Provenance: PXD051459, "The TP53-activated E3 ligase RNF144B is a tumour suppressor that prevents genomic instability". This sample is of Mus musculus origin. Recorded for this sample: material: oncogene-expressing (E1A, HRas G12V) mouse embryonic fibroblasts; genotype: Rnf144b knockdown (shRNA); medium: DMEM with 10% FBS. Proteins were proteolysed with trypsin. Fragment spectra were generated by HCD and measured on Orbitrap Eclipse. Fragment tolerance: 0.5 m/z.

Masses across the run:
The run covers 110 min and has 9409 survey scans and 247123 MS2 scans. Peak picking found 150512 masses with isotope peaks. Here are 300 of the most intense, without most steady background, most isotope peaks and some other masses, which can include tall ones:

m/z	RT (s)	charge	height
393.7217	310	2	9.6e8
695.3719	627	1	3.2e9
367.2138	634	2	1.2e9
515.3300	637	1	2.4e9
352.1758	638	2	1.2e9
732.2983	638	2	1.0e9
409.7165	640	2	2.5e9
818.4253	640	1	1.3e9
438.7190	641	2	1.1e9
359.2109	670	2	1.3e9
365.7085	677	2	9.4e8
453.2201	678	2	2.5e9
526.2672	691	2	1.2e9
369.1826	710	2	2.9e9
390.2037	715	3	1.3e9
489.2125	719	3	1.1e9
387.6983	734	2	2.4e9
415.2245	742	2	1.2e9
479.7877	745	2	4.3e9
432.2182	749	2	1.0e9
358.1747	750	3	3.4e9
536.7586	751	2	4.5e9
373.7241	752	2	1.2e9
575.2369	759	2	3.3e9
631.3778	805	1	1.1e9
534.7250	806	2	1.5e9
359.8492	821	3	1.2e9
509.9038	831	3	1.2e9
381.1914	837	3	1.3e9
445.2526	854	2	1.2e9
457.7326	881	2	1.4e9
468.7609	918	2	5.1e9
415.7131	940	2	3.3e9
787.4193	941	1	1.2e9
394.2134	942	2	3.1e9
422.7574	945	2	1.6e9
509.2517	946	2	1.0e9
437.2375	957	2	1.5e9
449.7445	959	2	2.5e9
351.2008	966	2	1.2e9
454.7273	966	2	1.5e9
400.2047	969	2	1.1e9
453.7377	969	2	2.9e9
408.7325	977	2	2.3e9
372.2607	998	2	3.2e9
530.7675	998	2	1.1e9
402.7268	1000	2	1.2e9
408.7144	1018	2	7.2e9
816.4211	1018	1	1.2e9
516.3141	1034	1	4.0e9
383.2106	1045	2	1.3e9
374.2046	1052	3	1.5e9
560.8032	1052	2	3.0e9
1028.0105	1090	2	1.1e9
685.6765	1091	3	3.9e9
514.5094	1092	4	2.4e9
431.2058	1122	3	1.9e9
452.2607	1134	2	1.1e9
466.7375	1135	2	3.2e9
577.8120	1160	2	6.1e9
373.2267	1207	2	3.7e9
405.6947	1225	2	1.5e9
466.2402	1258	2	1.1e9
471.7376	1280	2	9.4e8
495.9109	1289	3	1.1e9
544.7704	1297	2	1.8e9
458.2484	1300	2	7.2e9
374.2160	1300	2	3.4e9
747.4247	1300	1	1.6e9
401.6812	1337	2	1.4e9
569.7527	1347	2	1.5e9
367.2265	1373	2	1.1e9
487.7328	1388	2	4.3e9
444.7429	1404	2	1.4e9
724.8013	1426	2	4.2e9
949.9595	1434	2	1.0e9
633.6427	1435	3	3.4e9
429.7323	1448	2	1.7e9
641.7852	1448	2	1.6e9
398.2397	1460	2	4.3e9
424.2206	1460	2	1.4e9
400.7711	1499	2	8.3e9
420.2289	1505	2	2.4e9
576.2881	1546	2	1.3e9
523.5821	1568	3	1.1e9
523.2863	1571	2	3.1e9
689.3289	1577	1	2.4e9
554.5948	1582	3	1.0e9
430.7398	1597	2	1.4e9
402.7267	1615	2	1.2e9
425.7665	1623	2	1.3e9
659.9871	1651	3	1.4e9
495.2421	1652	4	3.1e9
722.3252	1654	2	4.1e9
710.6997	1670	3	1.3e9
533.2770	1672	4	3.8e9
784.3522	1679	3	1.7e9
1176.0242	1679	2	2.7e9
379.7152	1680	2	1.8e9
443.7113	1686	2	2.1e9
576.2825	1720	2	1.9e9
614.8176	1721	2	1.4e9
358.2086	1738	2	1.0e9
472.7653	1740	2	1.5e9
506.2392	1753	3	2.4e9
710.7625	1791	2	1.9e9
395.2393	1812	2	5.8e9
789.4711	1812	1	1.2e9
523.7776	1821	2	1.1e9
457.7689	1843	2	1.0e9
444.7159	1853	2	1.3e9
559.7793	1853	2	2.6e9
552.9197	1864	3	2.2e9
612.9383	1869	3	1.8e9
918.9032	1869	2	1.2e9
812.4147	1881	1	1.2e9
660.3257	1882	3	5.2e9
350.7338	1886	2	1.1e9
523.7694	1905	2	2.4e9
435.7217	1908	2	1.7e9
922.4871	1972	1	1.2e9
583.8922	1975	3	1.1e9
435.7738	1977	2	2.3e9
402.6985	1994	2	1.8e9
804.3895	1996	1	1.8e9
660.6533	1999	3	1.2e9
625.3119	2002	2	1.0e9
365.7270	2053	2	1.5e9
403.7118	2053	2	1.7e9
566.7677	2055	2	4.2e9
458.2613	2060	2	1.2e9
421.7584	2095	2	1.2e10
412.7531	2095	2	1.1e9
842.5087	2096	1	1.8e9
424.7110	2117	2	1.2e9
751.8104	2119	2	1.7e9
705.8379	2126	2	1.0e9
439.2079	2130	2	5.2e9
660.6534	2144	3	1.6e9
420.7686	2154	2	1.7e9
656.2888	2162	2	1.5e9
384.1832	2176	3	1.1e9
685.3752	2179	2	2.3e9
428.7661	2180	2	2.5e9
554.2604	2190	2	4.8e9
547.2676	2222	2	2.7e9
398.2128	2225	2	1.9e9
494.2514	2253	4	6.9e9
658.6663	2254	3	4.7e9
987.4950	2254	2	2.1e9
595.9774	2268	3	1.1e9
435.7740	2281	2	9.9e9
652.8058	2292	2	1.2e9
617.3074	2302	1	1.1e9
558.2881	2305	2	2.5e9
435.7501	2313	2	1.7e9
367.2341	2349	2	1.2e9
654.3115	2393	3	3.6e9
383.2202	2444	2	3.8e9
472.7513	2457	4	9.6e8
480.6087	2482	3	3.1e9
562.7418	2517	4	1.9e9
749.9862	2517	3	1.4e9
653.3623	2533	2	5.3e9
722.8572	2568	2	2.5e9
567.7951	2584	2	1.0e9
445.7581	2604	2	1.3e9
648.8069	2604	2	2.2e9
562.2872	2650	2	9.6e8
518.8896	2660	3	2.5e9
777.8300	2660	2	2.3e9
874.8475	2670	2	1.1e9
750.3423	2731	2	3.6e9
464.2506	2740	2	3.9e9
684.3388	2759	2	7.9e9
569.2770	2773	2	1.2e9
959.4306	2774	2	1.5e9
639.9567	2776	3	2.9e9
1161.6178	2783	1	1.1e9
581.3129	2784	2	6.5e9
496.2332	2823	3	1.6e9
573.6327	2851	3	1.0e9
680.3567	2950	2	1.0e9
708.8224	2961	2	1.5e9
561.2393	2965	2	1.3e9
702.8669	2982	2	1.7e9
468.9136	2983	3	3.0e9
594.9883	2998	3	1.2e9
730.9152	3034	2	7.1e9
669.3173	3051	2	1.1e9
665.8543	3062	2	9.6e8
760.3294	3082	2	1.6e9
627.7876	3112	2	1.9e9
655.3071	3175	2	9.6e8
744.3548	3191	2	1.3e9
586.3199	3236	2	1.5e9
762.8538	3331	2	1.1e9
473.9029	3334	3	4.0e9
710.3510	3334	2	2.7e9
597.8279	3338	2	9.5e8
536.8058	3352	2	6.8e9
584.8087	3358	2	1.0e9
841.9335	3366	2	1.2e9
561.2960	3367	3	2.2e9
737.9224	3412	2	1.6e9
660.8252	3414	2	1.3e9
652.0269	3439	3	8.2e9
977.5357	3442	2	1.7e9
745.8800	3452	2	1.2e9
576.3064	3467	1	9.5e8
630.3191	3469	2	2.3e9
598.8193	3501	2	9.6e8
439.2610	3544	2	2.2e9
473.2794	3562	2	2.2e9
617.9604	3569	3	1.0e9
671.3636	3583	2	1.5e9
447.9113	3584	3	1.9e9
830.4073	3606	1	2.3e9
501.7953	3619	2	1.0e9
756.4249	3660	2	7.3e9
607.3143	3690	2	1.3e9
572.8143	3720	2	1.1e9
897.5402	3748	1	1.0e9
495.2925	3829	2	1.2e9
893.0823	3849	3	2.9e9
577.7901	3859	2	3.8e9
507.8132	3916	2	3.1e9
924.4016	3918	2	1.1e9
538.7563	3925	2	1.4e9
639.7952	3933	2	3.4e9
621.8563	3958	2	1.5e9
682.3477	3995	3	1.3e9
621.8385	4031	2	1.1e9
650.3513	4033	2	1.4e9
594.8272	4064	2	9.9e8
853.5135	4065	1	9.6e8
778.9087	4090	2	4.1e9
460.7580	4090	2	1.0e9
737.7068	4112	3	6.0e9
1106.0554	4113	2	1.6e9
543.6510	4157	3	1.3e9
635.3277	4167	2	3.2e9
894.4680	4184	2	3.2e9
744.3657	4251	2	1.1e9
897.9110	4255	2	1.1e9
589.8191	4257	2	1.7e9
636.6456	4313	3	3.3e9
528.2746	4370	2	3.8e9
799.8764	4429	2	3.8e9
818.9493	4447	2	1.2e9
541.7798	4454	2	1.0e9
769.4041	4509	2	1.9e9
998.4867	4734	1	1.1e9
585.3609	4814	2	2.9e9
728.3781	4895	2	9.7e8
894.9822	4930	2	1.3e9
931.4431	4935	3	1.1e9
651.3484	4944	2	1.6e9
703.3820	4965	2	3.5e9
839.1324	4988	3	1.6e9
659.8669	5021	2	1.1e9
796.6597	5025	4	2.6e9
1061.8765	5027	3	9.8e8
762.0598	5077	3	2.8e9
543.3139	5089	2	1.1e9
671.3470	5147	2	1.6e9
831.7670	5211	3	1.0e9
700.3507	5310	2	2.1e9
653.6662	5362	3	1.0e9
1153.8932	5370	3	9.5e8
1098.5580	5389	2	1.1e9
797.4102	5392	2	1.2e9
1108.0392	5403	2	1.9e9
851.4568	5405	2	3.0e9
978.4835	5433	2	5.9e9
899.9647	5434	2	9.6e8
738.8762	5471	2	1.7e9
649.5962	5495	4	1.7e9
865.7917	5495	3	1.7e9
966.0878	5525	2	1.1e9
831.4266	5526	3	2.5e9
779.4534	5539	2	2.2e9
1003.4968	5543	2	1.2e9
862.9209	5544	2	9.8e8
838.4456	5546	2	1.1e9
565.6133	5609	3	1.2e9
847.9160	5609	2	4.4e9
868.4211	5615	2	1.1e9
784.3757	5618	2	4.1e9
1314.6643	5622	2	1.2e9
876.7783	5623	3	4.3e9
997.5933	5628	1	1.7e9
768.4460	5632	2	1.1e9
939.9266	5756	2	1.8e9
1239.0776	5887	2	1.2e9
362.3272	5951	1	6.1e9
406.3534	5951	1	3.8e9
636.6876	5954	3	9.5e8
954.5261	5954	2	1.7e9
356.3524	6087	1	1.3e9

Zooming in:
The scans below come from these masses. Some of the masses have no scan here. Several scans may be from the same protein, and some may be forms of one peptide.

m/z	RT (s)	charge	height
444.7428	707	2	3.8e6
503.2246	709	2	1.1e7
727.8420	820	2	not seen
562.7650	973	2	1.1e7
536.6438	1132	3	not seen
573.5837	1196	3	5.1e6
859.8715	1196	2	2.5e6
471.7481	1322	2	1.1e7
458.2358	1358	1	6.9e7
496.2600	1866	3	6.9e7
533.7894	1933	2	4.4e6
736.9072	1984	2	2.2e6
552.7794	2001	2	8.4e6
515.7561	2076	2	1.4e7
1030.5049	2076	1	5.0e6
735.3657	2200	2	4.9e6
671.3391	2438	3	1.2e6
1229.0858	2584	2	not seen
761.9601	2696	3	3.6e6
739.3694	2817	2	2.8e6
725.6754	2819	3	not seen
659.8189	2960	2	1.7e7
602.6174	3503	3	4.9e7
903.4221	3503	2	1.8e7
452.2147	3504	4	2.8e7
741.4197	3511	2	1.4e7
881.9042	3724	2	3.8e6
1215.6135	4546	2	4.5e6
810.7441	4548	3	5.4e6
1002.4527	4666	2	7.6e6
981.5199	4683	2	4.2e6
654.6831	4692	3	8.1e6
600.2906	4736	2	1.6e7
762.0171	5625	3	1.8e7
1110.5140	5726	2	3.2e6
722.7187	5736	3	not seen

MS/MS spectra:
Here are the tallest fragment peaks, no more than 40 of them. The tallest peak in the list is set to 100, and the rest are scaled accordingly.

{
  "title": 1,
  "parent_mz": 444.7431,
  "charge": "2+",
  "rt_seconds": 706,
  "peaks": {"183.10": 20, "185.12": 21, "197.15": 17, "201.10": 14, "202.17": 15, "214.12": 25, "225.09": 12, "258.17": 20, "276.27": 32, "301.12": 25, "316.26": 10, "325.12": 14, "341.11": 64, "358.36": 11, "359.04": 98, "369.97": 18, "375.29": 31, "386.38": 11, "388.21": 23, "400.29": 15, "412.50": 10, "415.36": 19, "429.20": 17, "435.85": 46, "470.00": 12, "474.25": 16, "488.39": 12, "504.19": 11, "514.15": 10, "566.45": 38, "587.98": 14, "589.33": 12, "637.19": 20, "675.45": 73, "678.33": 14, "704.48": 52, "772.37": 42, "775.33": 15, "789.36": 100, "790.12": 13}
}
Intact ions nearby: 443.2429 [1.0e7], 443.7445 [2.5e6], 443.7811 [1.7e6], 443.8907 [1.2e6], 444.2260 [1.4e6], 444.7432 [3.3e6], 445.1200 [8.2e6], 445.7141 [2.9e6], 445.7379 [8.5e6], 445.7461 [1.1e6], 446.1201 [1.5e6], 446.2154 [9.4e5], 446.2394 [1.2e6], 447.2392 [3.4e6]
Fragment assignments:
y2: 276.27
y3: 375.29
y4: 474.25
y6: 675.45
y7: 789.36
b2: 214.12
b3: 301.12
b4: 415.36
b5: 514.15
y2-18: 258.17
b2-17: 197.15
prec-18^2+: 435.85
Proposed peptides:
  VNSNVVEK - secure
Source protein: Activating transcription factor 7-interacting protein 1 (Atf7ip, Q7TT18)

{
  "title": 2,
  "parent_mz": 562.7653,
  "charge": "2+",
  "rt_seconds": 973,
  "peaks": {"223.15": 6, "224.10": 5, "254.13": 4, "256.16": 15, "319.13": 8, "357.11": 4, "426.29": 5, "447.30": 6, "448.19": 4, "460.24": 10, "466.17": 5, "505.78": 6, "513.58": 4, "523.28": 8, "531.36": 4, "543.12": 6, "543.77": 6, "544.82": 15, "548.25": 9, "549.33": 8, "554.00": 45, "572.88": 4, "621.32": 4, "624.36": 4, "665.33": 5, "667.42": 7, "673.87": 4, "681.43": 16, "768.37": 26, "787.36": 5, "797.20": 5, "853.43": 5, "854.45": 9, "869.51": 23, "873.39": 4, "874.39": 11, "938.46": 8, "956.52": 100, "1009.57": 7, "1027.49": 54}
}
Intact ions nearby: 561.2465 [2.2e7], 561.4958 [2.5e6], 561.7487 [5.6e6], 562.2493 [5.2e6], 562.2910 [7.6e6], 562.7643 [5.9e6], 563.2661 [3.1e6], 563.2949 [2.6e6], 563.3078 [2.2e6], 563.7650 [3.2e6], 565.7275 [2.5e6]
Fragment assignments:
y3: 319.13
y4: 466.17
y5: 523.28
y6: 624.36
y7: 681.43
y8: 768.37
y9: 869.51
y10: 956.52
y11: 1027.49
b3: 256.16
b4: 357.11
y10-18: 938.46
y11-18: 1009.57
prec-18^2+: 554.00
Proposed peptides:
  PASTSGTGFGDK - secure
Source protein: Nuclear pore complex protein Nup153 (Nup153, E9Q3G8)

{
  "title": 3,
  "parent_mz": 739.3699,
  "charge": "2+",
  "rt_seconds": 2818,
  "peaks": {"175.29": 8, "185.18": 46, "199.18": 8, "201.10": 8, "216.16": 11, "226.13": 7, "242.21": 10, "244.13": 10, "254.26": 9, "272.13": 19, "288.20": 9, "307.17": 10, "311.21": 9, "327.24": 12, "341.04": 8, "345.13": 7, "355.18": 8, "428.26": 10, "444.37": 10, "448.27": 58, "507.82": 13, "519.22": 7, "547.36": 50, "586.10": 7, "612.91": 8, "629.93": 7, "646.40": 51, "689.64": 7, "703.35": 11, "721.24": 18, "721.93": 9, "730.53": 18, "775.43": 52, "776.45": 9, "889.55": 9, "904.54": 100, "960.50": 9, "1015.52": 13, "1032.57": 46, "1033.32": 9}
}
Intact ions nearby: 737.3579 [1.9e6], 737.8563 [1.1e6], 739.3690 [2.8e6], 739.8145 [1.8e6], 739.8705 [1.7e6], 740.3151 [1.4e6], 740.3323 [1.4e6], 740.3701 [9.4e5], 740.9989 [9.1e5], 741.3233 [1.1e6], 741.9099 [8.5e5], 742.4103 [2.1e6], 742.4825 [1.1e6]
Fragment assignments:
y1: 175.29
y2: 288.20
y3: 448.27
y4: 547.36
y5: 646.40
y6: 775.43
y7: 904.54
y8: 1032.57
b2: 185.18
b3: 272.13
b7: 703.35
y8-17: 1015.52
y8-18^2+: 507.82
b3-18: 254.26
b5-18: 428.26
a3: 244.13
prec-18^2+: 730.53
y6 iso1: 776.45
Proposed peptides:
  ALSSSQEEVVC(cam)LR - secure
Source protein: Kinesin-like protein KIFC1 (Kifc1, Q9QWT9)

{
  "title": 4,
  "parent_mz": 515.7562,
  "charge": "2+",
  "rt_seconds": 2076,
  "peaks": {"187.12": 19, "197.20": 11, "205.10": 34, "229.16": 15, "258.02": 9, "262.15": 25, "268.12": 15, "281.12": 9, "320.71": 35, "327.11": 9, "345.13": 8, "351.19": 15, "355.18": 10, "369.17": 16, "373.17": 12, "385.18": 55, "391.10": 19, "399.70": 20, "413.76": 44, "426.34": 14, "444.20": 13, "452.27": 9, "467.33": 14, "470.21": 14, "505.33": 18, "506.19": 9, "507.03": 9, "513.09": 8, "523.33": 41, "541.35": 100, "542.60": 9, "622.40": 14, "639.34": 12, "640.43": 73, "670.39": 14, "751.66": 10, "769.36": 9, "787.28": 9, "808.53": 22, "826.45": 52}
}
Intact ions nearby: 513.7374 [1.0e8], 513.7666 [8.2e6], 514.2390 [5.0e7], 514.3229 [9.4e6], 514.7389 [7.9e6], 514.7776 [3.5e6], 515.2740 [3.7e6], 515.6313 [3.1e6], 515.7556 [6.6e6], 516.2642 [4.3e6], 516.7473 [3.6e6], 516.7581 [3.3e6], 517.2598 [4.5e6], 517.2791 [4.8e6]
Fragment assignments:
y2: 205.10
y3: 262.15
y4: 391.10
b2: 197.20
b3: 268.12
b4: 369.17
b5: 470.21
b6: 541.35
b7: 640.43
b8: 769.36
b9: 826.45
y2-18: 187.12
y4-18: 373.17
b4-18: 351.19
b5-18: 452.27
b6-18: 523.33
b7-18: 622.40
b9-18: 808.53
Proposed peptides:
  PVATTAVEGAD - secure
Source protein: 26S proteasome non-ATPase regulatory subunit 5 (Psmd5, Q8BJY1)

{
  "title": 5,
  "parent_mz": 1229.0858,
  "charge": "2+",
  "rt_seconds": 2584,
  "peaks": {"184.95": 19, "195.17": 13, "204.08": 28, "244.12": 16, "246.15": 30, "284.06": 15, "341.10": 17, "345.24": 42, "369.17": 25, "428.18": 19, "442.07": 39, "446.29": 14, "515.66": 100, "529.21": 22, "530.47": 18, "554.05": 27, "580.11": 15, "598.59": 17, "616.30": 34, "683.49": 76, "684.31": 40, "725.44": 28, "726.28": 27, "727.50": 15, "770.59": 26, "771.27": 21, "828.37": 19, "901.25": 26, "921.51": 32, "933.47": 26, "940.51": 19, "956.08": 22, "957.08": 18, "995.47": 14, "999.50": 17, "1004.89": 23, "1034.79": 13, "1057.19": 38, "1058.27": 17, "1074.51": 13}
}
Fragment assignments:
y5: 515.66
y7: 683.49
y8: 770.59
y10: 999.50
b3: 345.24
b4: 442.07
b5: 529.21
b6: 616.30
y7 iso1: 684.31
Proposed peptides:
  TQDPSSPC(cam)TTPSPTTQSPAPSAIK selected as M+1 - probable
Source protein: Chromatin assembly factor 1 subunit B (Chaf1b, Q9D0N7)

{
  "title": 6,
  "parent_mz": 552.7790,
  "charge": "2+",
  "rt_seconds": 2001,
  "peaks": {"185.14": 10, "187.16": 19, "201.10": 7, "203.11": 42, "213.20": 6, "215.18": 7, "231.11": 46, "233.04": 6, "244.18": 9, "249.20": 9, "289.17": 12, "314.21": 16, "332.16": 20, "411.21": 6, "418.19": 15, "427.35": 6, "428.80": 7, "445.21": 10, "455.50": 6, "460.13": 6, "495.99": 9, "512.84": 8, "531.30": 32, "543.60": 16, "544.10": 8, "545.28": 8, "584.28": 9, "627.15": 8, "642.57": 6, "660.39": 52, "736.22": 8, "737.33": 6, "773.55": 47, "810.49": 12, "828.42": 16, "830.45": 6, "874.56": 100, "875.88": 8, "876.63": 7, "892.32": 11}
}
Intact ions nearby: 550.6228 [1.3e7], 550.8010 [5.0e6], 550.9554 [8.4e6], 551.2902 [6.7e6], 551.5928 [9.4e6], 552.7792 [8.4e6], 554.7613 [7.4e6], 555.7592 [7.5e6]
Fragment assignments:
y2: 289.17
y3: 418.19
y4: 531.30
y5: 660.39
y6: 773.55
y7: 874.56
b2: 231.11
b3: 332.16
b4: 445.21
y7-18^2+: 428.80
b2-18: 213.20
b3-18: 314.21
b4-18: 427.35
a2: 203.11
prec-18^2+: 543.60
Proposed peptides:
  TETLELENR - secure
Source protein: Kinesin-like protein KIFC1 (Kifc1, Q9QWT9) (or a close relative)

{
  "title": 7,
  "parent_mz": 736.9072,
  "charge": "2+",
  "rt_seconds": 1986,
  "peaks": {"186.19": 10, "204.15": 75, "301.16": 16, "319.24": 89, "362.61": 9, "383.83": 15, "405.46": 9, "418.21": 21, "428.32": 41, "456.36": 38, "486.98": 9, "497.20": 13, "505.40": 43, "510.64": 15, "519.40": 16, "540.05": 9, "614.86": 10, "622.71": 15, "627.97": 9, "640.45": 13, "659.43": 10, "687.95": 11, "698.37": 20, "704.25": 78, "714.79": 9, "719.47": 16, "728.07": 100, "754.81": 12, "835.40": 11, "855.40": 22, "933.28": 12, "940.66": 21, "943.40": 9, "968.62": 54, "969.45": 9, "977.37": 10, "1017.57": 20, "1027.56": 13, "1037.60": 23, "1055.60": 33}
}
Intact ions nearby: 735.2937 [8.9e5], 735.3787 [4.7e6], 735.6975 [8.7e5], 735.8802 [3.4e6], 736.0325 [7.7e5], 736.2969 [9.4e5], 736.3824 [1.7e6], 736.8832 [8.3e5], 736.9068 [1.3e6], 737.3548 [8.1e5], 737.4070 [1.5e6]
Fragment assignments:
y2: 204.15
y3: 319.24
y4: 418.21
y5: 505.40
y7: 719.47
y10: 1017.57
b4: 456.36
b6: 640.45
b8: 855.40
b9: 968.62
b10: 1055.60
y2-18: 186.19
y3-18: 301.16
b10-18: 1037.60
a9: 940.66
a4 or b8^2+: 428.32
prec-18^2+: 728.07
b9 iso1: 969.45
Proposed peptides:
  RVTVPSNTISVN(deam)GK - secure
Source protein: Cordon-bleu protein-like 1 (Cobll1, Q3UMF0)

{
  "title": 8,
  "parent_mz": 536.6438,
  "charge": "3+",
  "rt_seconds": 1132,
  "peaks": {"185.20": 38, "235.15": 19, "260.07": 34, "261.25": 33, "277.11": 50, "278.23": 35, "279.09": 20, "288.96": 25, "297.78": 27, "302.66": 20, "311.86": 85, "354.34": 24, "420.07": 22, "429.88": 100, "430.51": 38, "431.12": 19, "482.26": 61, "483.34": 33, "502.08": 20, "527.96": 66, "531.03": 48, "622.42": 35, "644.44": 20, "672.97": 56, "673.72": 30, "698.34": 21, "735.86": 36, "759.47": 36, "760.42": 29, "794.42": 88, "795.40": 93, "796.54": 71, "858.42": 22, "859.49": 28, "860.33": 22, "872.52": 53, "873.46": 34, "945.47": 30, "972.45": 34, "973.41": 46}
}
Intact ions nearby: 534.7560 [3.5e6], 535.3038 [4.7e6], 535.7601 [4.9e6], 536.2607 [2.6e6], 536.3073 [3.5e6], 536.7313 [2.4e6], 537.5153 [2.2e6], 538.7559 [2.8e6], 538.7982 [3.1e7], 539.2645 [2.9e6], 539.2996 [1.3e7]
Fragment assignments:
y5: 644.44
y6: 759.47
y7: 872.52
b5: 622.42
b5^2+: 311.86
b8^2+: 482.26
y7 iso1: 873.46
Proposed peptides:
  RLHNTIIDINNRK selected as M+1 - secure
Source protein: Structural maintenance of chromosomes protein 4 (Smc4, Q8CG47)

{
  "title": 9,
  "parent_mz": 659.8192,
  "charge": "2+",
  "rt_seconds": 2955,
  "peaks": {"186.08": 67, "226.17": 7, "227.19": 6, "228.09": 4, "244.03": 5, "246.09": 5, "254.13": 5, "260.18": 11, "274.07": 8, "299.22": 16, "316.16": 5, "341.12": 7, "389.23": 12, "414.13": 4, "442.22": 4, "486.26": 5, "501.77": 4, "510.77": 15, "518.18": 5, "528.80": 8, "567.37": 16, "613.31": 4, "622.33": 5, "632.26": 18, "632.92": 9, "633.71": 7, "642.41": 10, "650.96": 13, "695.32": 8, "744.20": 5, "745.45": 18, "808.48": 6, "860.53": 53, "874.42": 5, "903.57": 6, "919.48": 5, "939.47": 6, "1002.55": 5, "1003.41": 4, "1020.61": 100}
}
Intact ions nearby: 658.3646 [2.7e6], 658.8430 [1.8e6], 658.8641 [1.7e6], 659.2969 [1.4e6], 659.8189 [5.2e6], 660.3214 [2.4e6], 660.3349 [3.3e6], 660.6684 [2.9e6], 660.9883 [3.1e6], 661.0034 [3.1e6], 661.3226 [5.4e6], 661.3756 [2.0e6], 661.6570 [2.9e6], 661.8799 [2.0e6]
Fragment assignments:
y2: 260.18
y3: 389.23
y4: 518.18
y5: 632.26
y6: 745.45
y7: 860.53
y8: 1020.61
y8^2+: 510.77
y9^2+: 567.37
b2: 186.08
b3: 299.22
y8-18: 1002.55
y8-18^2+: 501.77
y10-18^2+: 622.33
b4-17: 442.22
prec-18^2+: 650.96
Proposed peptides:
  GQLC(cam)DLNEELK - secure
Source protein: Kinesin-like protein KIFC1 (Kifc1, Q9QWT9)

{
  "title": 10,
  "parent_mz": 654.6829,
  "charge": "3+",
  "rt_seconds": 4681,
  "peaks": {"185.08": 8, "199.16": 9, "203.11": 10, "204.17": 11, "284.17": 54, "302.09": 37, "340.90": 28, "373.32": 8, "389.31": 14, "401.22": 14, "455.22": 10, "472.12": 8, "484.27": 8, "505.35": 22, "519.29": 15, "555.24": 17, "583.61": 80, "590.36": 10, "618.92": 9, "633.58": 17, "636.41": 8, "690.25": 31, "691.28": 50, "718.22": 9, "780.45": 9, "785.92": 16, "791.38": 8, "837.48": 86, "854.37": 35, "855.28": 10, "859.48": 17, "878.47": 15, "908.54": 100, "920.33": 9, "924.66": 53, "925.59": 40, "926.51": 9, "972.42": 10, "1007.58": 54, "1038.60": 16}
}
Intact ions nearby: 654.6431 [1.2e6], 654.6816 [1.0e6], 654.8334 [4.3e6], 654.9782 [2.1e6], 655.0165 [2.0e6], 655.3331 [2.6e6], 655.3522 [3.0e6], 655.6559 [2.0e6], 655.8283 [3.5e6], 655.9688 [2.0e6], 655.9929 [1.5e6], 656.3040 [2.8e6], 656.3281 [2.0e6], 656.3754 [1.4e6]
Fragment assignments:
y2: 204.17
y5: 505.35
y7: 691.28
y8: 854.37
y10: 1038.60
y13^2+: 690.25
b4: 484.27
b5: 583.61
b6^2+: 340.90
b7^2+: 389.31
b8: 924.66
b9^2+: 519.29
b10^2+: 555.24
b11^2+: 636.41
b17^2+: 908.54
y8 iso1: 855.28
Proposed peptides:
  RIITVPPFLAYGEEGDGK - secure
Source protein: Peptidyl-prolyl cis-trans isomerase FKBP9 (Fkbp9, Q9Z247)

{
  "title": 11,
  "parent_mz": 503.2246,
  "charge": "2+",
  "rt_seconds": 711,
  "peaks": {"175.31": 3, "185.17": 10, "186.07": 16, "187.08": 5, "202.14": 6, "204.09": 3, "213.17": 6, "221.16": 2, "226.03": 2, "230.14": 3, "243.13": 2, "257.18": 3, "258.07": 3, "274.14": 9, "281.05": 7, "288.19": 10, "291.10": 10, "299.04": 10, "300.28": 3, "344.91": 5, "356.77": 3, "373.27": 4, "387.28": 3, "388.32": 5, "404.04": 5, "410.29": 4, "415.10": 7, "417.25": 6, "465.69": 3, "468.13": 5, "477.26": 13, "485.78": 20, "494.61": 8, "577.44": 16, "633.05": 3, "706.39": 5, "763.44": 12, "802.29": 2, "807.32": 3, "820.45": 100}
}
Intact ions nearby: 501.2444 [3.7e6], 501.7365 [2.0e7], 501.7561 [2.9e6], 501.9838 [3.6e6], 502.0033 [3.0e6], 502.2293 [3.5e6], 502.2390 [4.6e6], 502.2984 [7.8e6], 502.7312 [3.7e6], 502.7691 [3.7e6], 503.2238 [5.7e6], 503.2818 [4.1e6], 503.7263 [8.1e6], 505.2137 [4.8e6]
Fragment assignments:
y1: 175.31
y2: 288.19
y3: 417.25
y4: 577.44
y5: 706.39
y6: 763.44
y7: 820.45
b2: 186.07
b3: 243.13
b3-17: 226.03
Proposed peptides:
  GQGGEC(cam)EIR - secure
Source protein: Kinesin-like protein KIFC1 (Kifc1, Q9QWT9)

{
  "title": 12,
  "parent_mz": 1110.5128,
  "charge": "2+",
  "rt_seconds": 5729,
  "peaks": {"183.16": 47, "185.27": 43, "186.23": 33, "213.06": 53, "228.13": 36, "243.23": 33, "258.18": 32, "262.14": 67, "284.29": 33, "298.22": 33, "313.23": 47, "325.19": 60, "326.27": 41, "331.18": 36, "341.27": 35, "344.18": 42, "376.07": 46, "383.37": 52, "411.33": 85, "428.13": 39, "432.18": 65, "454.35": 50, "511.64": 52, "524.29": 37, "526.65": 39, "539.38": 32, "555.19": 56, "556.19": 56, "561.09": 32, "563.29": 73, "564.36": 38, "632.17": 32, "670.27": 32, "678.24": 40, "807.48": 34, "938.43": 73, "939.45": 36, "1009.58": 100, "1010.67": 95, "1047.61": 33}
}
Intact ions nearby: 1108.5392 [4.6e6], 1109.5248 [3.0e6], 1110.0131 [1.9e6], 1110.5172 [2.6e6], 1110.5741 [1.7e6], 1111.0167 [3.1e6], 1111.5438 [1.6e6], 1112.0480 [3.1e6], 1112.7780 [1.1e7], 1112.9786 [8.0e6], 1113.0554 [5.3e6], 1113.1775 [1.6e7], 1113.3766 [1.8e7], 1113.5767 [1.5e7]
Fragment assignments:
y2: 262.14
y4: 432.18
y5: 563.29
y6: 678.24
y7: 807.48
y8: 938.43
b3: 331.18
b4: 428.13
y8 iso1: 939.45
Proposed peptides:
  QSDPLNDDVLLAMEDMGLDK selected as M+1 - probable
Source protein: Serine/threonine-protein kinase SIK3 (Sik3, Q6P4S6)

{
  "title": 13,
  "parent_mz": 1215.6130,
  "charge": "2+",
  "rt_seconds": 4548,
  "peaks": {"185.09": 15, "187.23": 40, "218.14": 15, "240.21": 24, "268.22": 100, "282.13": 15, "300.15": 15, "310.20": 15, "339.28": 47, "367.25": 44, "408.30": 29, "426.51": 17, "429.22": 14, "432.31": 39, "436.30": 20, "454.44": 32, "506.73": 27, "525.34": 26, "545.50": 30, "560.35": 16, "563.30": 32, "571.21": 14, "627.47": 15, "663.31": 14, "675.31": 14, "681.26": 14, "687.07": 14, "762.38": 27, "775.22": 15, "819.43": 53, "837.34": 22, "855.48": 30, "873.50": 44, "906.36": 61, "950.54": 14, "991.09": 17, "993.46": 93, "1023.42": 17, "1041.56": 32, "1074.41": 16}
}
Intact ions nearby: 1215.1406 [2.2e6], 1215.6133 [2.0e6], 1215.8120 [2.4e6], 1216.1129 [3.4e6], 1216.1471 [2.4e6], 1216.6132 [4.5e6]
Fragment assignments:
y4: 432.31
y5: 545.50
y7: 762.38
y8: 819.43
y9: 906.36
y10: 993.46
b3: 268.22
b4: 367.25
b5: 454.44
b6: 525.34
b10: 873.50
b12: 1041.56
b5-18: 436.30
b8-18: 681.26
b10-18: 855.48
a3: 240.21
a4: 339.28
Proposed peptides:
  PGLVSASSSSPAPVSLSSGGC(cam)LGLDK - probable
Source protein: Nuclear pore complex protein Nup153 (Nup153, E9Q3G8)

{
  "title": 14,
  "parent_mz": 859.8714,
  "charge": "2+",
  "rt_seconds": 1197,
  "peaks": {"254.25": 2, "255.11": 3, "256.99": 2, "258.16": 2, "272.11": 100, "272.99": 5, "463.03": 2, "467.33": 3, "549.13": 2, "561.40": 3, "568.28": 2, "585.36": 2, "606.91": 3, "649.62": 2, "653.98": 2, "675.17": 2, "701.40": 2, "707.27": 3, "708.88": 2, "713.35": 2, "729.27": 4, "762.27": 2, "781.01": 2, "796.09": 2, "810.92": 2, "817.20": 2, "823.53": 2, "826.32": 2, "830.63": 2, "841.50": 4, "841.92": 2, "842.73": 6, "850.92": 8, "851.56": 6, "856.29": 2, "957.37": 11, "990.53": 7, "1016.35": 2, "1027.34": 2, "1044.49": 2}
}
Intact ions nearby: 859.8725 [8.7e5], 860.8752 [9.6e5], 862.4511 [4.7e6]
Fragment assignments:
y2: 272.11
y6: 675.17
y7: 762.27
y9: 990.53
y13^2+: 707.27
y14^2+: 781.01
b7: 729.27
b9: 957.37
b10: 1044.49
y2-17: 255.11
b10-17: 1027.34
a7: 701.40
a10: 1016.35
prec-18^2+: 850.92
Proposed peptides:
  GTFDGNHEVSNSSDPR - secure
Source protein: Cordon-bleu protein-like 1 (Cobll1, Q3UMF0)

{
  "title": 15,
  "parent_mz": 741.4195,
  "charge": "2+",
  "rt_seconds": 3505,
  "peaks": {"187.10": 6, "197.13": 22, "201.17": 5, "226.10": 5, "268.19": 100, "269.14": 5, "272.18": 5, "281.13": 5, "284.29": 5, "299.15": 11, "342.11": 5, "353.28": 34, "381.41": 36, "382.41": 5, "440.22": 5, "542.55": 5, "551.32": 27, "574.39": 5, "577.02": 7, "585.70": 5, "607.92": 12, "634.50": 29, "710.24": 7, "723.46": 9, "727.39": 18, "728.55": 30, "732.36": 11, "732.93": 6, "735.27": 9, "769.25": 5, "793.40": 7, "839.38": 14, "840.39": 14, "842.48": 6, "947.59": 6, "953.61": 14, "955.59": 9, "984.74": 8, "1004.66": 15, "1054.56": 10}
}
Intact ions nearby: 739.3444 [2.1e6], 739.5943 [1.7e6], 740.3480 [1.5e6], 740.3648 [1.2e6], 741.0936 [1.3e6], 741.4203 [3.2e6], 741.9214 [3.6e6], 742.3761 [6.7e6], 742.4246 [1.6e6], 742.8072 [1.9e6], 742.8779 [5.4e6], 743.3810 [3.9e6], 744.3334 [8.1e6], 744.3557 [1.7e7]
Fragment assignments:
y5: 574.39
y9: 947.59
y10: 1004.66
y11^2+: 551.32
y12^2+: 607.92
b2: 197.13
b3: 268.19
b4: 381.41
y8-18: 842.48
y13-18^2+: 634.50
a4: 353.28
b4 iso1: 382.41
Proposed peptides:
  PVALPGSQGTSLNLK - secure
Source protein: Cordon-bleu protein-like 1 (Cobll1, Q3UMF0)

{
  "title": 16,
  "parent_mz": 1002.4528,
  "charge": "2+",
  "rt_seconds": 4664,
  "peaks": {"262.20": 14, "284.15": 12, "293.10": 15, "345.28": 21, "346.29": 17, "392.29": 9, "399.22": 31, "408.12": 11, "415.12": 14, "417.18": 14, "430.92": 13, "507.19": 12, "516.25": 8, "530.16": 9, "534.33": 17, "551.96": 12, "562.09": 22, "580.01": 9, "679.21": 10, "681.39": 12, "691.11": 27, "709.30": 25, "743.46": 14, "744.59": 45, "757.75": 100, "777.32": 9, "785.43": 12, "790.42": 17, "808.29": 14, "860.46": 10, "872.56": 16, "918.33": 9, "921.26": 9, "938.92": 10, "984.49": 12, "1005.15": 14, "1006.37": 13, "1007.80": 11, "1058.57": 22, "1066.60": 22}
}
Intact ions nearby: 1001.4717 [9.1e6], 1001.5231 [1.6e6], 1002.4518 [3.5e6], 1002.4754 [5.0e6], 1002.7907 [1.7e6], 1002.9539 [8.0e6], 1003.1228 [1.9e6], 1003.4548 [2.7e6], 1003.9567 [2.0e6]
Fragment assignments:
y2: 262.20
y6: 785.43
y7: 872.56
b4: 417.18
b6: 709.30
b7: 808.29
b3-18: 284.15
b4-18: 399.22
b7-18: 790.42
Proposed peptides:
  EGDDYEVLPNSNFYVSR - secure
Source protein: Structural maintenance of chromosomes protein 4 (Smc4, Q8CG47)

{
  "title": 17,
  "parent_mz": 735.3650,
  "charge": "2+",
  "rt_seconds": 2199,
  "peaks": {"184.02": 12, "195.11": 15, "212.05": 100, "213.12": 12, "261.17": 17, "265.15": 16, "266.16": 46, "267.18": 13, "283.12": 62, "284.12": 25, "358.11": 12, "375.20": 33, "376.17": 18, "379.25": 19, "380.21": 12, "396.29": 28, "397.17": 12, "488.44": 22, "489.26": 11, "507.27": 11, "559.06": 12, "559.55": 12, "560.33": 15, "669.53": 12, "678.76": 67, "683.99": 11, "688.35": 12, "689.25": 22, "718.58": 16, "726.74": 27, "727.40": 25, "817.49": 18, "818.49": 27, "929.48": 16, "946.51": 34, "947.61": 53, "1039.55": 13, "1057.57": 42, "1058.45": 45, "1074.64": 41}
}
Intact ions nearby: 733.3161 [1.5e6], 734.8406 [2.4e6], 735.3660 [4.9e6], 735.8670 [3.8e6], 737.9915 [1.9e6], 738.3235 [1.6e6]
Fragment assignments:
y2: 261.17
y3: 375.20
y4: 488.44
y5: 559.55
y6: 688.35
y7: 817.49
y8: 946.51
y9: 1074.64
y12^2+: 678.76
b2: 212.05
b3: 283.12
b4: 396.29
y8-17: 929.48
b2-17: 195.11
b3-18: 265.15
b3-17: 266.16
b4-17: 379.25
b5-17: 507.27
a2: 184.02
prec-18^2+: 726.74
Proposed peptides:
  NPALQEEEALNNK - secure
Source protein: CST complex subunit STN1 (Stn1, Q8K2X3)

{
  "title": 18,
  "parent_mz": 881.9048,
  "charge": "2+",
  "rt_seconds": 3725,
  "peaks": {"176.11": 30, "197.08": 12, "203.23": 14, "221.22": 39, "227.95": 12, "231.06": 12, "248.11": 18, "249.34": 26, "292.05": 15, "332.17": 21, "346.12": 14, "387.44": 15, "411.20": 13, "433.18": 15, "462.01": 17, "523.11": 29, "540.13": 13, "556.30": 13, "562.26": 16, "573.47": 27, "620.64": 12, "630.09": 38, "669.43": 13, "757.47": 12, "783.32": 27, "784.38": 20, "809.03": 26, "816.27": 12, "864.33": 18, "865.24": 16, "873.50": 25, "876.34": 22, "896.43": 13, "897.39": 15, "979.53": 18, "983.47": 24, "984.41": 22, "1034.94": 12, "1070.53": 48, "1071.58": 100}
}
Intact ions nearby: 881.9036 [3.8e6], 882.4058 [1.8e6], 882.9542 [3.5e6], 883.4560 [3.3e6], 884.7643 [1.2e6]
Fragment assignments:
y2: 248.11
y3: 411.20
y4: 540.13
y5: 669.43
y6: 783.32
y7: 896.43
y8: 983.47
y9: 1070.53
b3-18: 346.12
b4-18: 433.18
b5-18: 562.26
a2: 221.22
b2-18 or y2-17: 231.06
Proposed peptides:
  FTN(deam)SELSSLNEEYTK - probable
  FTNSELSSLN(deam)EEYTK - outside chance
Source protein: DNA mismatch repair protein Msh2 (Msh2, P43247)

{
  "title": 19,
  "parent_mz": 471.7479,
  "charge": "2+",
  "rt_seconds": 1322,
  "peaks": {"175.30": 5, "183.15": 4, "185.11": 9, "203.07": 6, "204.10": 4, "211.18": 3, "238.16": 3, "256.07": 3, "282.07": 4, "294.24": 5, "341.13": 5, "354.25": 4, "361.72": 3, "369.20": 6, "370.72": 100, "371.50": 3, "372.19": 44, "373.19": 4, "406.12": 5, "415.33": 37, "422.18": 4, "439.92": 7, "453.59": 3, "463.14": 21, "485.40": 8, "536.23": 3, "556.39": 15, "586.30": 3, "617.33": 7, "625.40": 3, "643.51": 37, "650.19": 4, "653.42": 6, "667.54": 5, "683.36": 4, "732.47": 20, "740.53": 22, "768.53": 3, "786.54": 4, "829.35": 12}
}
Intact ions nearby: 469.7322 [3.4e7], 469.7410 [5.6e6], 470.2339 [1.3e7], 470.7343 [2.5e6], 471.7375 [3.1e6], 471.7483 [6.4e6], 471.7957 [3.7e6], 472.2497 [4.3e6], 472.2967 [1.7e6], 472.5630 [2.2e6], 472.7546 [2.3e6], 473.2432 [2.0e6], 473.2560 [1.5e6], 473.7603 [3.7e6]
Fragment assignments:
y4: 372.19
y5: 485.40
y6: 556.39
y7: 643.51
y8: 740.53
y8^2+: 370.72
b2: 203.07
y4-18: 354.25
y7-18: 625.40
b2-18: 185.11
b3-18: 282.07
b4-18: 369.20
y4 iso1: 373.19
Proposed peptides:
  DSPSAIPAGK - secure
Source protein: Chromatin assembly factor 1 subunit B (Chaf1b, Q9D0N7)

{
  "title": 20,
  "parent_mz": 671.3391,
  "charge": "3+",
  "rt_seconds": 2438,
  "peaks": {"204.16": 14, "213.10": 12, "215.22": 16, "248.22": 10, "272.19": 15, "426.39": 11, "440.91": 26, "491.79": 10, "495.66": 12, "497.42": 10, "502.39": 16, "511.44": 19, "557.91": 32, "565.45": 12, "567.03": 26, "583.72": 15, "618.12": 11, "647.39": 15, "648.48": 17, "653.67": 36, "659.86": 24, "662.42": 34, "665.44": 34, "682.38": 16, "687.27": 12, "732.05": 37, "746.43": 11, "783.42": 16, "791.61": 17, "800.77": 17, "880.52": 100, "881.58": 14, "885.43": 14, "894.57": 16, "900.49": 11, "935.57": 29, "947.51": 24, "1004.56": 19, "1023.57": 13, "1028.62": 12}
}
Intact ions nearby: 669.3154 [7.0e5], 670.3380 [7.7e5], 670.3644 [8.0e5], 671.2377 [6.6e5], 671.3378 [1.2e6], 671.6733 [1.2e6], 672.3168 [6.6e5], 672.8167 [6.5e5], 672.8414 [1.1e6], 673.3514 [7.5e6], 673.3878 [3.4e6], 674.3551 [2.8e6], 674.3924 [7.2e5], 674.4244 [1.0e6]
Fragment assignments:
y6: 682.38
y7: 783.42
y8: 880.52
y8^2+: 440.91
y13^2+: 732.05
y14^2+: 800.77
y16^2+: 885.43
b6: 647.39
b9: 1004.56
b10^2+: 567.03
y14-18^2+: 791.61
b10-18^2+: 557.91
a2: 215.22
a3: 272.19
prec-18^3+: 665.44
y8 iso1: 881.58
Proposed peptides:
  ELGIHPYGHQPTATTFSR - probable
Source protein: Serine/threonine-protein kinase SIK3 (Sik3, Q6P4S6)

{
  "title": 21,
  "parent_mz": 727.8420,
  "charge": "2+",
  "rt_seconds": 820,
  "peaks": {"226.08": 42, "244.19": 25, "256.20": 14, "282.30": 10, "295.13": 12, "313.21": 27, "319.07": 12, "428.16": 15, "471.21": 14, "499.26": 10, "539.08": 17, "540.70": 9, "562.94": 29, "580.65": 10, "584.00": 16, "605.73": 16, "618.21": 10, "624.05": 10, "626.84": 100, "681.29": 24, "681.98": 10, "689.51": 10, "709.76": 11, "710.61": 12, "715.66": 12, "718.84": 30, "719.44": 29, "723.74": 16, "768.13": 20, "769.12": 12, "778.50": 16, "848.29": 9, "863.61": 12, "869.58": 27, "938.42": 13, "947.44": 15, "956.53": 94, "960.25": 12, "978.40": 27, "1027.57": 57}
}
Compared with scan 2, the neutral mass is about 330.15 Da heavier. The peaks in common include scan 2's y3, y7, y8, y9, y10 and y11.
Fragment assignments:
y3: 319.07
y7: 681.29
y8: 768.13
y9: 869.58
y10: 956.53
y11: 1027.57
y12^2+: 562.94
y13^2+: 626.84
b4: 428.16
b5: 499.26
y2-18: 244.19
y10-18: 938.42
b3-18: 313.21
a5: 471.21
prec-18^2+: 718.84
y8 iso1: 769.12
Proposed peptides:
  SDKPASTSGTGFGDK - secure
Source protein: Nuclear pore complex protein Nup153 (Nup153, E9Q3G8)

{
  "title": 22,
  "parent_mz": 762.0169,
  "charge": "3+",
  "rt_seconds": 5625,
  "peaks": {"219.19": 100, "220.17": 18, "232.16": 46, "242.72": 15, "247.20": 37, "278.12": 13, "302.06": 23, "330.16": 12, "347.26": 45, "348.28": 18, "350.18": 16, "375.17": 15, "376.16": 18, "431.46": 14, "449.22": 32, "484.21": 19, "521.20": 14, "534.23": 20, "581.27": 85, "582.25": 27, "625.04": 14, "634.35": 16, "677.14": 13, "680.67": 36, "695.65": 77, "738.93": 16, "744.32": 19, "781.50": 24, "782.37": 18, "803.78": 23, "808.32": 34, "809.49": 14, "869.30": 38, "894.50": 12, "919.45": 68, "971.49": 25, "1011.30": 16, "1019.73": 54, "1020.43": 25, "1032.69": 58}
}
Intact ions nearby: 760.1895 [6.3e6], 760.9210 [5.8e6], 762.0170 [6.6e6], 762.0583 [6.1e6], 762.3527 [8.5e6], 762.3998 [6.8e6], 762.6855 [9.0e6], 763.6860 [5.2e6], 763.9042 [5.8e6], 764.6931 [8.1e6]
Fragment assignments:
y2: 232.16
y3: 347.26
y4: 484.21
y4^2+: 242.72
y5: 581.27
y8: 971.49
y10^2+: 625.04
y13^2+: 803.78
y14^2+: 869.30
y17^2+: 1019.73
b2: 247.20
b4: 449.22
y3-17: 330.16
a2: 219.19
y12^2+ or b12^2+: 738.93
b7 or y7: 808.32
y5 iso1: 582.25
Proposed peptides:
  VFSDVMEDLYNYINPHN(deam)GR - probable
Source protein: Ribonucleoside-diphosphate reductase large subunit (Rrm1, P07742)

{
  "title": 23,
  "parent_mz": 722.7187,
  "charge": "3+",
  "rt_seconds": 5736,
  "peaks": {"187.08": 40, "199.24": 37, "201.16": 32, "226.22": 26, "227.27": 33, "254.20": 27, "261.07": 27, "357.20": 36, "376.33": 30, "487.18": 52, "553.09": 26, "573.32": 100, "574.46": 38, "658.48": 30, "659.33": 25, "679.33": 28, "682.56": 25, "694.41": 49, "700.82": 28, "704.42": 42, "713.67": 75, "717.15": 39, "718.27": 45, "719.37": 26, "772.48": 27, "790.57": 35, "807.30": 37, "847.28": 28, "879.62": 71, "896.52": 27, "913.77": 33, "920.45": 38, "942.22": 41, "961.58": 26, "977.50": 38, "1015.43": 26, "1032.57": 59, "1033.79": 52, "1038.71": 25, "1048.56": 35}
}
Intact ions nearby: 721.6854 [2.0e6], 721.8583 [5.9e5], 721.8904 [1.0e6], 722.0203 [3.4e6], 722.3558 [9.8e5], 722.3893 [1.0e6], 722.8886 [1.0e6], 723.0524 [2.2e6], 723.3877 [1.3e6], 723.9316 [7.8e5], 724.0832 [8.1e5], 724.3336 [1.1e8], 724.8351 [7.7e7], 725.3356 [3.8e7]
Fragment assignments:
y10: 920.45
y15^2+: 679.33
b2: 187.08
b9: 1032.57
b14^2+: 694.41
b9-17: 1015.43
Proposed peptides:
  VSWIHGKHSAAAAAPSPPPAGR selected as M+1 - uncertain
  NPDNLEELLLNETALGALAR - outside chance
Source protein: Scavenger receptor class F member 2 (Scarf2, P59222), if the peptide is right

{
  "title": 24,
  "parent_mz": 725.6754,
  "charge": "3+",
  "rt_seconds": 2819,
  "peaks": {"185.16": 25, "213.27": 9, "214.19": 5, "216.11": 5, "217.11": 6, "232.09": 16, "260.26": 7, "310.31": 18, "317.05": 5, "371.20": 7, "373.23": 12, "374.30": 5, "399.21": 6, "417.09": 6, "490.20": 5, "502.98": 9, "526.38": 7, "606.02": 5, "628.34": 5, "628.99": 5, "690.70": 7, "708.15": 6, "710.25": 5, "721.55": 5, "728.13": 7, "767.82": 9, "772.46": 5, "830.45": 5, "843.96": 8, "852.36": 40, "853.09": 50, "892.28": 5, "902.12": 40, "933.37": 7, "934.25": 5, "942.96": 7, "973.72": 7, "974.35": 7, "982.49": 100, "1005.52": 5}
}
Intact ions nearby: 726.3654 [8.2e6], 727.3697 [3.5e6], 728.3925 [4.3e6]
Fragment assignments:
y7: 933.37
y10^2+: 628.99
y11^2+: 710.25
y12^2+: 767.82
y14^2+: 852.36
y15^2+: 902.12
b2: 213.27
b3: 373.23
b14^2+: 830.45
y3-17: 371.20
y5-17: 628.34
a2: 185.16
y7 iso1: 934.25
Proposed peptides:
  VIC(cam)VGLNYADHC(cam)QEQNVR - probable
Source protein: Oxaloacetate tautomerase Fahd2a, mitochondrial (Fahd2a, Q3TC72)

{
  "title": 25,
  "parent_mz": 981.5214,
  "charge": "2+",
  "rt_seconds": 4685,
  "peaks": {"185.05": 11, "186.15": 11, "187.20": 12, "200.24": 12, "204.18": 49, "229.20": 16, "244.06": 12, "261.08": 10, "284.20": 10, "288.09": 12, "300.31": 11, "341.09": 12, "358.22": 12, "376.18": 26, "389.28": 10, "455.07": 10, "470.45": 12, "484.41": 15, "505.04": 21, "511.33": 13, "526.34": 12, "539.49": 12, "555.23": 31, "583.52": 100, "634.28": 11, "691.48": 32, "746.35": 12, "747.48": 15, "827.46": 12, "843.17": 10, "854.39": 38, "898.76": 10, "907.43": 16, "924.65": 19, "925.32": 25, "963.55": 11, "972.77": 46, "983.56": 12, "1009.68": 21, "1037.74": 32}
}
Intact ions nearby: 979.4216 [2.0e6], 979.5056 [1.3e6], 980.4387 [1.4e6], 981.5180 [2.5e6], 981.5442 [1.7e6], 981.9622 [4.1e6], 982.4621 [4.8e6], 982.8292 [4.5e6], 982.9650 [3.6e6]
The same neutral mass as scan 10, in a different charge state and at about the same time. Shared peaks include that scan's b4, b5, b8, b10^2+, y2, y7 and y8.
Fragment assignments:
y2: 204.18
y4: 376.18
y6: 634.28
y7: 691.48
y8: 854.39
y9: 925.32
b4: 484.41
b5: 583.52
b8: 924.65
b9: 1037.74
b10^2+: 555.23
y2-17: 187.20
y4-18: 358.22
y9-18: 907.43
a9: 1009.68
prec-18^2+: 972.77
Proposed peptides:
  RIITVPPFLAYGEEGDGK - secure
Source protein: Peptidyl-prolyl cis-trans isomerase FKBP9 (Fkbp9, Q9Z247)

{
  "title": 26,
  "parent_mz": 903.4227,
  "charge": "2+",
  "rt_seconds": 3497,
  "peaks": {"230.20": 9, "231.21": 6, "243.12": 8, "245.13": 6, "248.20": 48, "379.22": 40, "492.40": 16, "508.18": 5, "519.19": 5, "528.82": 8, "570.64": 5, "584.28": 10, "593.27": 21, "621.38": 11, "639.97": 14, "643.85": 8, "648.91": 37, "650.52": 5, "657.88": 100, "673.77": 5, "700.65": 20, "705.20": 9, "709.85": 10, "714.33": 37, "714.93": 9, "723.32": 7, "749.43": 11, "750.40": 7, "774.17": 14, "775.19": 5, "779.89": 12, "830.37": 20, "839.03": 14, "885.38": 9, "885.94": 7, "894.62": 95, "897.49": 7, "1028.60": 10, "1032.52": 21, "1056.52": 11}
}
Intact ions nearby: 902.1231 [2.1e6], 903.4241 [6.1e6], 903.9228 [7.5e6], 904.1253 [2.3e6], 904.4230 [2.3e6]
Fragment assignments:
y2: 248.20
y3: 379.22
y4: 492.40
y5: 621.38
y6: 750.40
y11^2+: 709.85
y13^2+: 839.03
b8: 1056.52
b8^2+: 528.82
b9^2+: 593.27
b10^2+: 657.88
b11^2+: 714.33
b12^2+: 779.89
y2-18: 230.20
b4-17: 508.18
y9^2+ or b9-18^2+: 584.28
prec-18^2+: 894.62
Proposed peptides:
  EEEHDRFLEEIMTK - secure
Source protein: Inosine-5'-monophosphate dehydrogenase 2 (Impdh2, P24547)

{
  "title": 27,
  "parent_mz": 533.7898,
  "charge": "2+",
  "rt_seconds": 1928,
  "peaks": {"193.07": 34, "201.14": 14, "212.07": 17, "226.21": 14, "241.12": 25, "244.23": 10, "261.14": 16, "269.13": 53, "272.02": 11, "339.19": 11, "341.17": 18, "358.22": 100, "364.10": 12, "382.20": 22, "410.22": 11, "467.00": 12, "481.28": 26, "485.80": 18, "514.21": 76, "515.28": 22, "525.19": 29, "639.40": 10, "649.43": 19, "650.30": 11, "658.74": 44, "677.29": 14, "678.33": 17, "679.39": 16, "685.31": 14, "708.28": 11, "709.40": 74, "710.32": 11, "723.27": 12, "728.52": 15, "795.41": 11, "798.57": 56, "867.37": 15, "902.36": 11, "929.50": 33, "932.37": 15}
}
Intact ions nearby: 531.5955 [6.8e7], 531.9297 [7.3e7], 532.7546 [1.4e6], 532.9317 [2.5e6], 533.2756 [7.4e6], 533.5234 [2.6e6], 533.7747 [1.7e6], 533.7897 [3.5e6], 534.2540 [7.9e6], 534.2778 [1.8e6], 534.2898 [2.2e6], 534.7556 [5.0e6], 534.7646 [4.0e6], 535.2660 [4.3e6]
Fragment assignments:
y2: 261.14
y3: 358.22
y6: 685.31
y7: 798.57
y8: 929.50
b2: 269.13
b3: 382.20
b4: 481.28
b6: 709.40
y2-17: 244.23
y3-17: 341.17
b3-18: 364.10
a2: 241.12
b6 iso1: 710.32
Proposed peptides:
  HMLVLDPNK - secure
Source protein: Serine/threonine-protein kinase SIK3 (Sik3, Q6P4S6)

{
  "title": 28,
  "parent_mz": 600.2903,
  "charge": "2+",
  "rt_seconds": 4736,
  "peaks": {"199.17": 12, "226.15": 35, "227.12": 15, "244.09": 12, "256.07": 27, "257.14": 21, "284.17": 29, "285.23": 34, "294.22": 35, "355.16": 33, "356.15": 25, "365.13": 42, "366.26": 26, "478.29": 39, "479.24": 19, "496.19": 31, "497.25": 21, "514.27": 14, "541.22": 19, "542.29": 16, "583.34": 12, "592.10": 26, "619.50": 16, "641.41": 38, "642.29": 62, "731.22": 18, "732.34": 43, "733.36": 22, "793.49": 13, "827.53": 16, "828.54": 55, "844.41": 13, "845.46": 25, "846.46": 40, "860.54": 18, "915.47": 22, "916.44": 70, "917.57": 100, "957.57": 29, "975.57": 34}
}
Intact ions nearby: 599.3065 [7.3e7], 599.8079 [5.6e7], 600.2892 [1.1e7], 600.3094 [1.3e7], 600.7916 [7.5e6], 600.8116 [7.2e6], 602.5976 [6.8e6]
Fragment assignments:
y2: 294.22
y3: 365.13
y4: 478.29
y5: 641.41
y6: 827.53
b2: 244.09
b2-18: 226.15
b3-18: 355.16
b4-18: 541.22
prec-17^2+: 592.10
Proposed peptides:
  ENEWYLAFK - secure
Source protein: DNA mismatch repair protein Msh2 (Msh2, P43247)

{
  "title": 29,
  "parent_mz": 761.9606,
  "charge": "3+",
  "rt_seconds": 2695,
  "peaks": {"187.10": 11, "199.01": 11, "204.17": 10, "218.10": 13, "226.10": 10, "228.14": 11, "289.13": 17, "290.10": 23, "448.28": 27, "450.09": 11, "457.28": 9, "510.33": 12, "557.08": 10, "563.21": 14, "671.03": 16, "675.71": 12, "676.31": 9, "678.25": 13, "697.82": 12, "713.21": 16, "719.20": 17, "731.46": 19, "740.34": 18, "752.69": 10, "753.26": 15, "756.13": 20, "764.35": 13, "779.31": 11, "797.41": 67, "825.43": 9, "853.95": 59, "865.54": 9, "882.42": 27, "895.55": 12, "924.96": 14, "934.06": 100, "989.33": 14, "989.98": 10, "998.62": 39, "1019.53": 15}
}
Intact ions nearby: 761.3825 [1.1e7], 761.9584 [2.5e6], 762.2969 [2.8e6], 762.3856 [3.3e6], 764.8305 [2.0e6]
Fragment assignments:
y3: 448.28
y4: 563.21
y5: 678.25
y6: 825.43
y7: 882.42
y8: 1019.53
y8^2+: 510.33
y11^2+: 675.71
y12^2+: 740.34
y13^2+: 797.41
y14^2+: 853.95
y15^2+: 934.06
y16^2+: 998.62
b3: 289.13
y12-18^2+: 731.46
prec-18^3+: 756.13
Proposed peptides:
  AGC(cam)EC(cam)LNESDEHGFDN(deam)C(cam)LR - probable
Source protein: Thioredoxin-like protein 1 (Txnl1, Q8CDN6)

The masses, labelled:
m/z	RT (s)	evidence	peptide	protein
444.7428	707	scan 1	VNSNVVEK	Atf7ip
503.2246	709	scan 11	GQGGEC(cam)EIR	Kifc1
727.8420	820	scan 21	SDKPASTSGTGFGDK	Nup153
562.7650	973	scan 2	PASTSGTGFGDK	Nup153
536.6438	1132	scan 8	RLHNTIIDINNRK selected as M+1	Smc4
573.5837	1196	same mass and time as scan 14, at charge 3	GTFDGNHEVSNSSDPR	Cobll1
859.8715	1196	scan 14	GTFDGNHEVSNSSDPR	Cobll1
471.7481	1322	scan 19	DSPSAIPAGK	Chaf1b
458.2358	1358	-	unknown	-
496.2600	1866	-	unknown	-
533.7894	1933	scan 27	HMLVLDPNK	Sik3
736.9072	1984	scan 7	RVTVPSNTISVN(deam)GK	Cobll1
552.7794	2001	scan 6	TETLELENR	Kifc1 (or a close relative)
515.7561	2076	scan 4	PVATTAVEGAD	Psmd5
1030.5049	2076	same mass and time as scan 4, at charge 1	PVATTAVEGAD	Psmd5
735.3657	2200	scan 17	NPALQEEEALNNK	Stn1
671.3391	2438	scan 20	ELGIHPYGHQPTATTFSR	Sik3
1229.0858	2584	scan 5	TQDPSSPC(cam)TTPSPTTQSPAPSAIK selected as M+1	Chaf1b
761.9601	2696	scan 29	AGC(cam)EC(cam)LNESDEHGFDN(deam)C(cam)LR	Txnl1
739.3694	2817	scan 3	ALSSSQEEVVC(cam)LR	Kifc1
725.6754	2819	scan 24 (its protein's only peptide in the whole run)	VIC(cam)VGLNYADHC(cam)QEQNVR	Fahd2a (rests on one peptide)
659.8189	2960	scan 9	GQLC(cam)DLNEELK	Kifc1
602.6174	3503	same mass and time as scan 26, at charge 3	EEEHDRFLEEIMTK	Impdh2
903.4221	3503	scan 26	EEEHDRFLEEIMTK	Impdh2
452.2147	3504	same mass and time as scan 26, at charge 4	EEEHDRFLEEIMTK	Impdh2
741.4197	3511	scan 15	PVALPGSQGTSLNLK	Cobll1
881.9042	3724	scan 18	FTN(deam)SELSSLNEEYTK (site uncertain)	Msh2
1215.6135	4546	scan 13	PGLVSASSSSPAPVSLSSGGC(cam)LGLDK	Nup153
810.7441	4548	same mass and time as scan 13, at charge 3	PGLVSASSSSPAPVSLSSGGC(cam)LGLDK	Nup153
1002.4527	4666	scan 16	EGDDYEVLPNSNFYVSR	Smc4
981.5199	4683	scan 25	RIITVPPFLAYGEEGDGK	Fkbp9
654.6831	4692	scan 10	RIITVPPFLAYGEEGDGK	Fkbp9
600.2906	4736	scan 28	ENEWYLAFK	Msh2
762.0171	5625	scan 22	VFSDVMEDLYNYINPHN(deam)GR	Rrm1
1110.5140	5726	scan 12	QSDPLNDDVLLAMEDMGLDK selected as M+1	Sik3
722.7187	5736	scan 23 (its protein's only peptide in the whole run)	VSWIHGKHSAAAAAPSPPPAGR selected as M+1 (uncertain)	Scarf2, if the peptide is right (rests on one peptide)

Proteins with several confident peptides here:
- Scans 2, 13 and 21: 3 peptides of Nuclear pore complex protein Nup153 (Nup153, E9Q3G8). These scans cover residues 699-713 and 813-838 of its 1462 residues.
- Scans 3, 6, 9 and 11: 4 peptides of Kinesin-like protein KIFC1 (Kifc1, Q9QWT9). These scans cover residues 142-152, 158-166, 262-274 and 481-489 of its 674 residues. 1 of the peptides could also come from a close relative.
- Scans 5 and 19: 2 peptides of Chromatin assembly factor 1 subunit B (Chaf1b, Q9D0N7). These scans cover residues 431-464 of its 572 residues.
- Scans 7, 14 and 15: 3 peptides of Cordon-bleu protein-like 1 (Cobll1, Q3UMF0). These scans cover residues 695-710, 1100-1114 and 1245-1258 of its 1273 residues.
- Scans 8 and 16: 2 peptides of Structural maintenance of chromosomes protein 4 (Smc4, Q8CG47). These scans cover residues 169-185 and 884-896 of its 1286 residues.
- Scans 12, 20 and 27: 3 peptides of Serine/threonine-protein kinase SIK3 (Sik3, Q6P4S6). These scans cover residues 296-304, 341-360 and 1196-1213 of its 1369 residues.
- Scans 18 and 28: 2 peptides of DNA mismatch repair protein Msh2 (Msh2, P43247). These scans cover residues 114-122 and 551-565 of its 935 residues.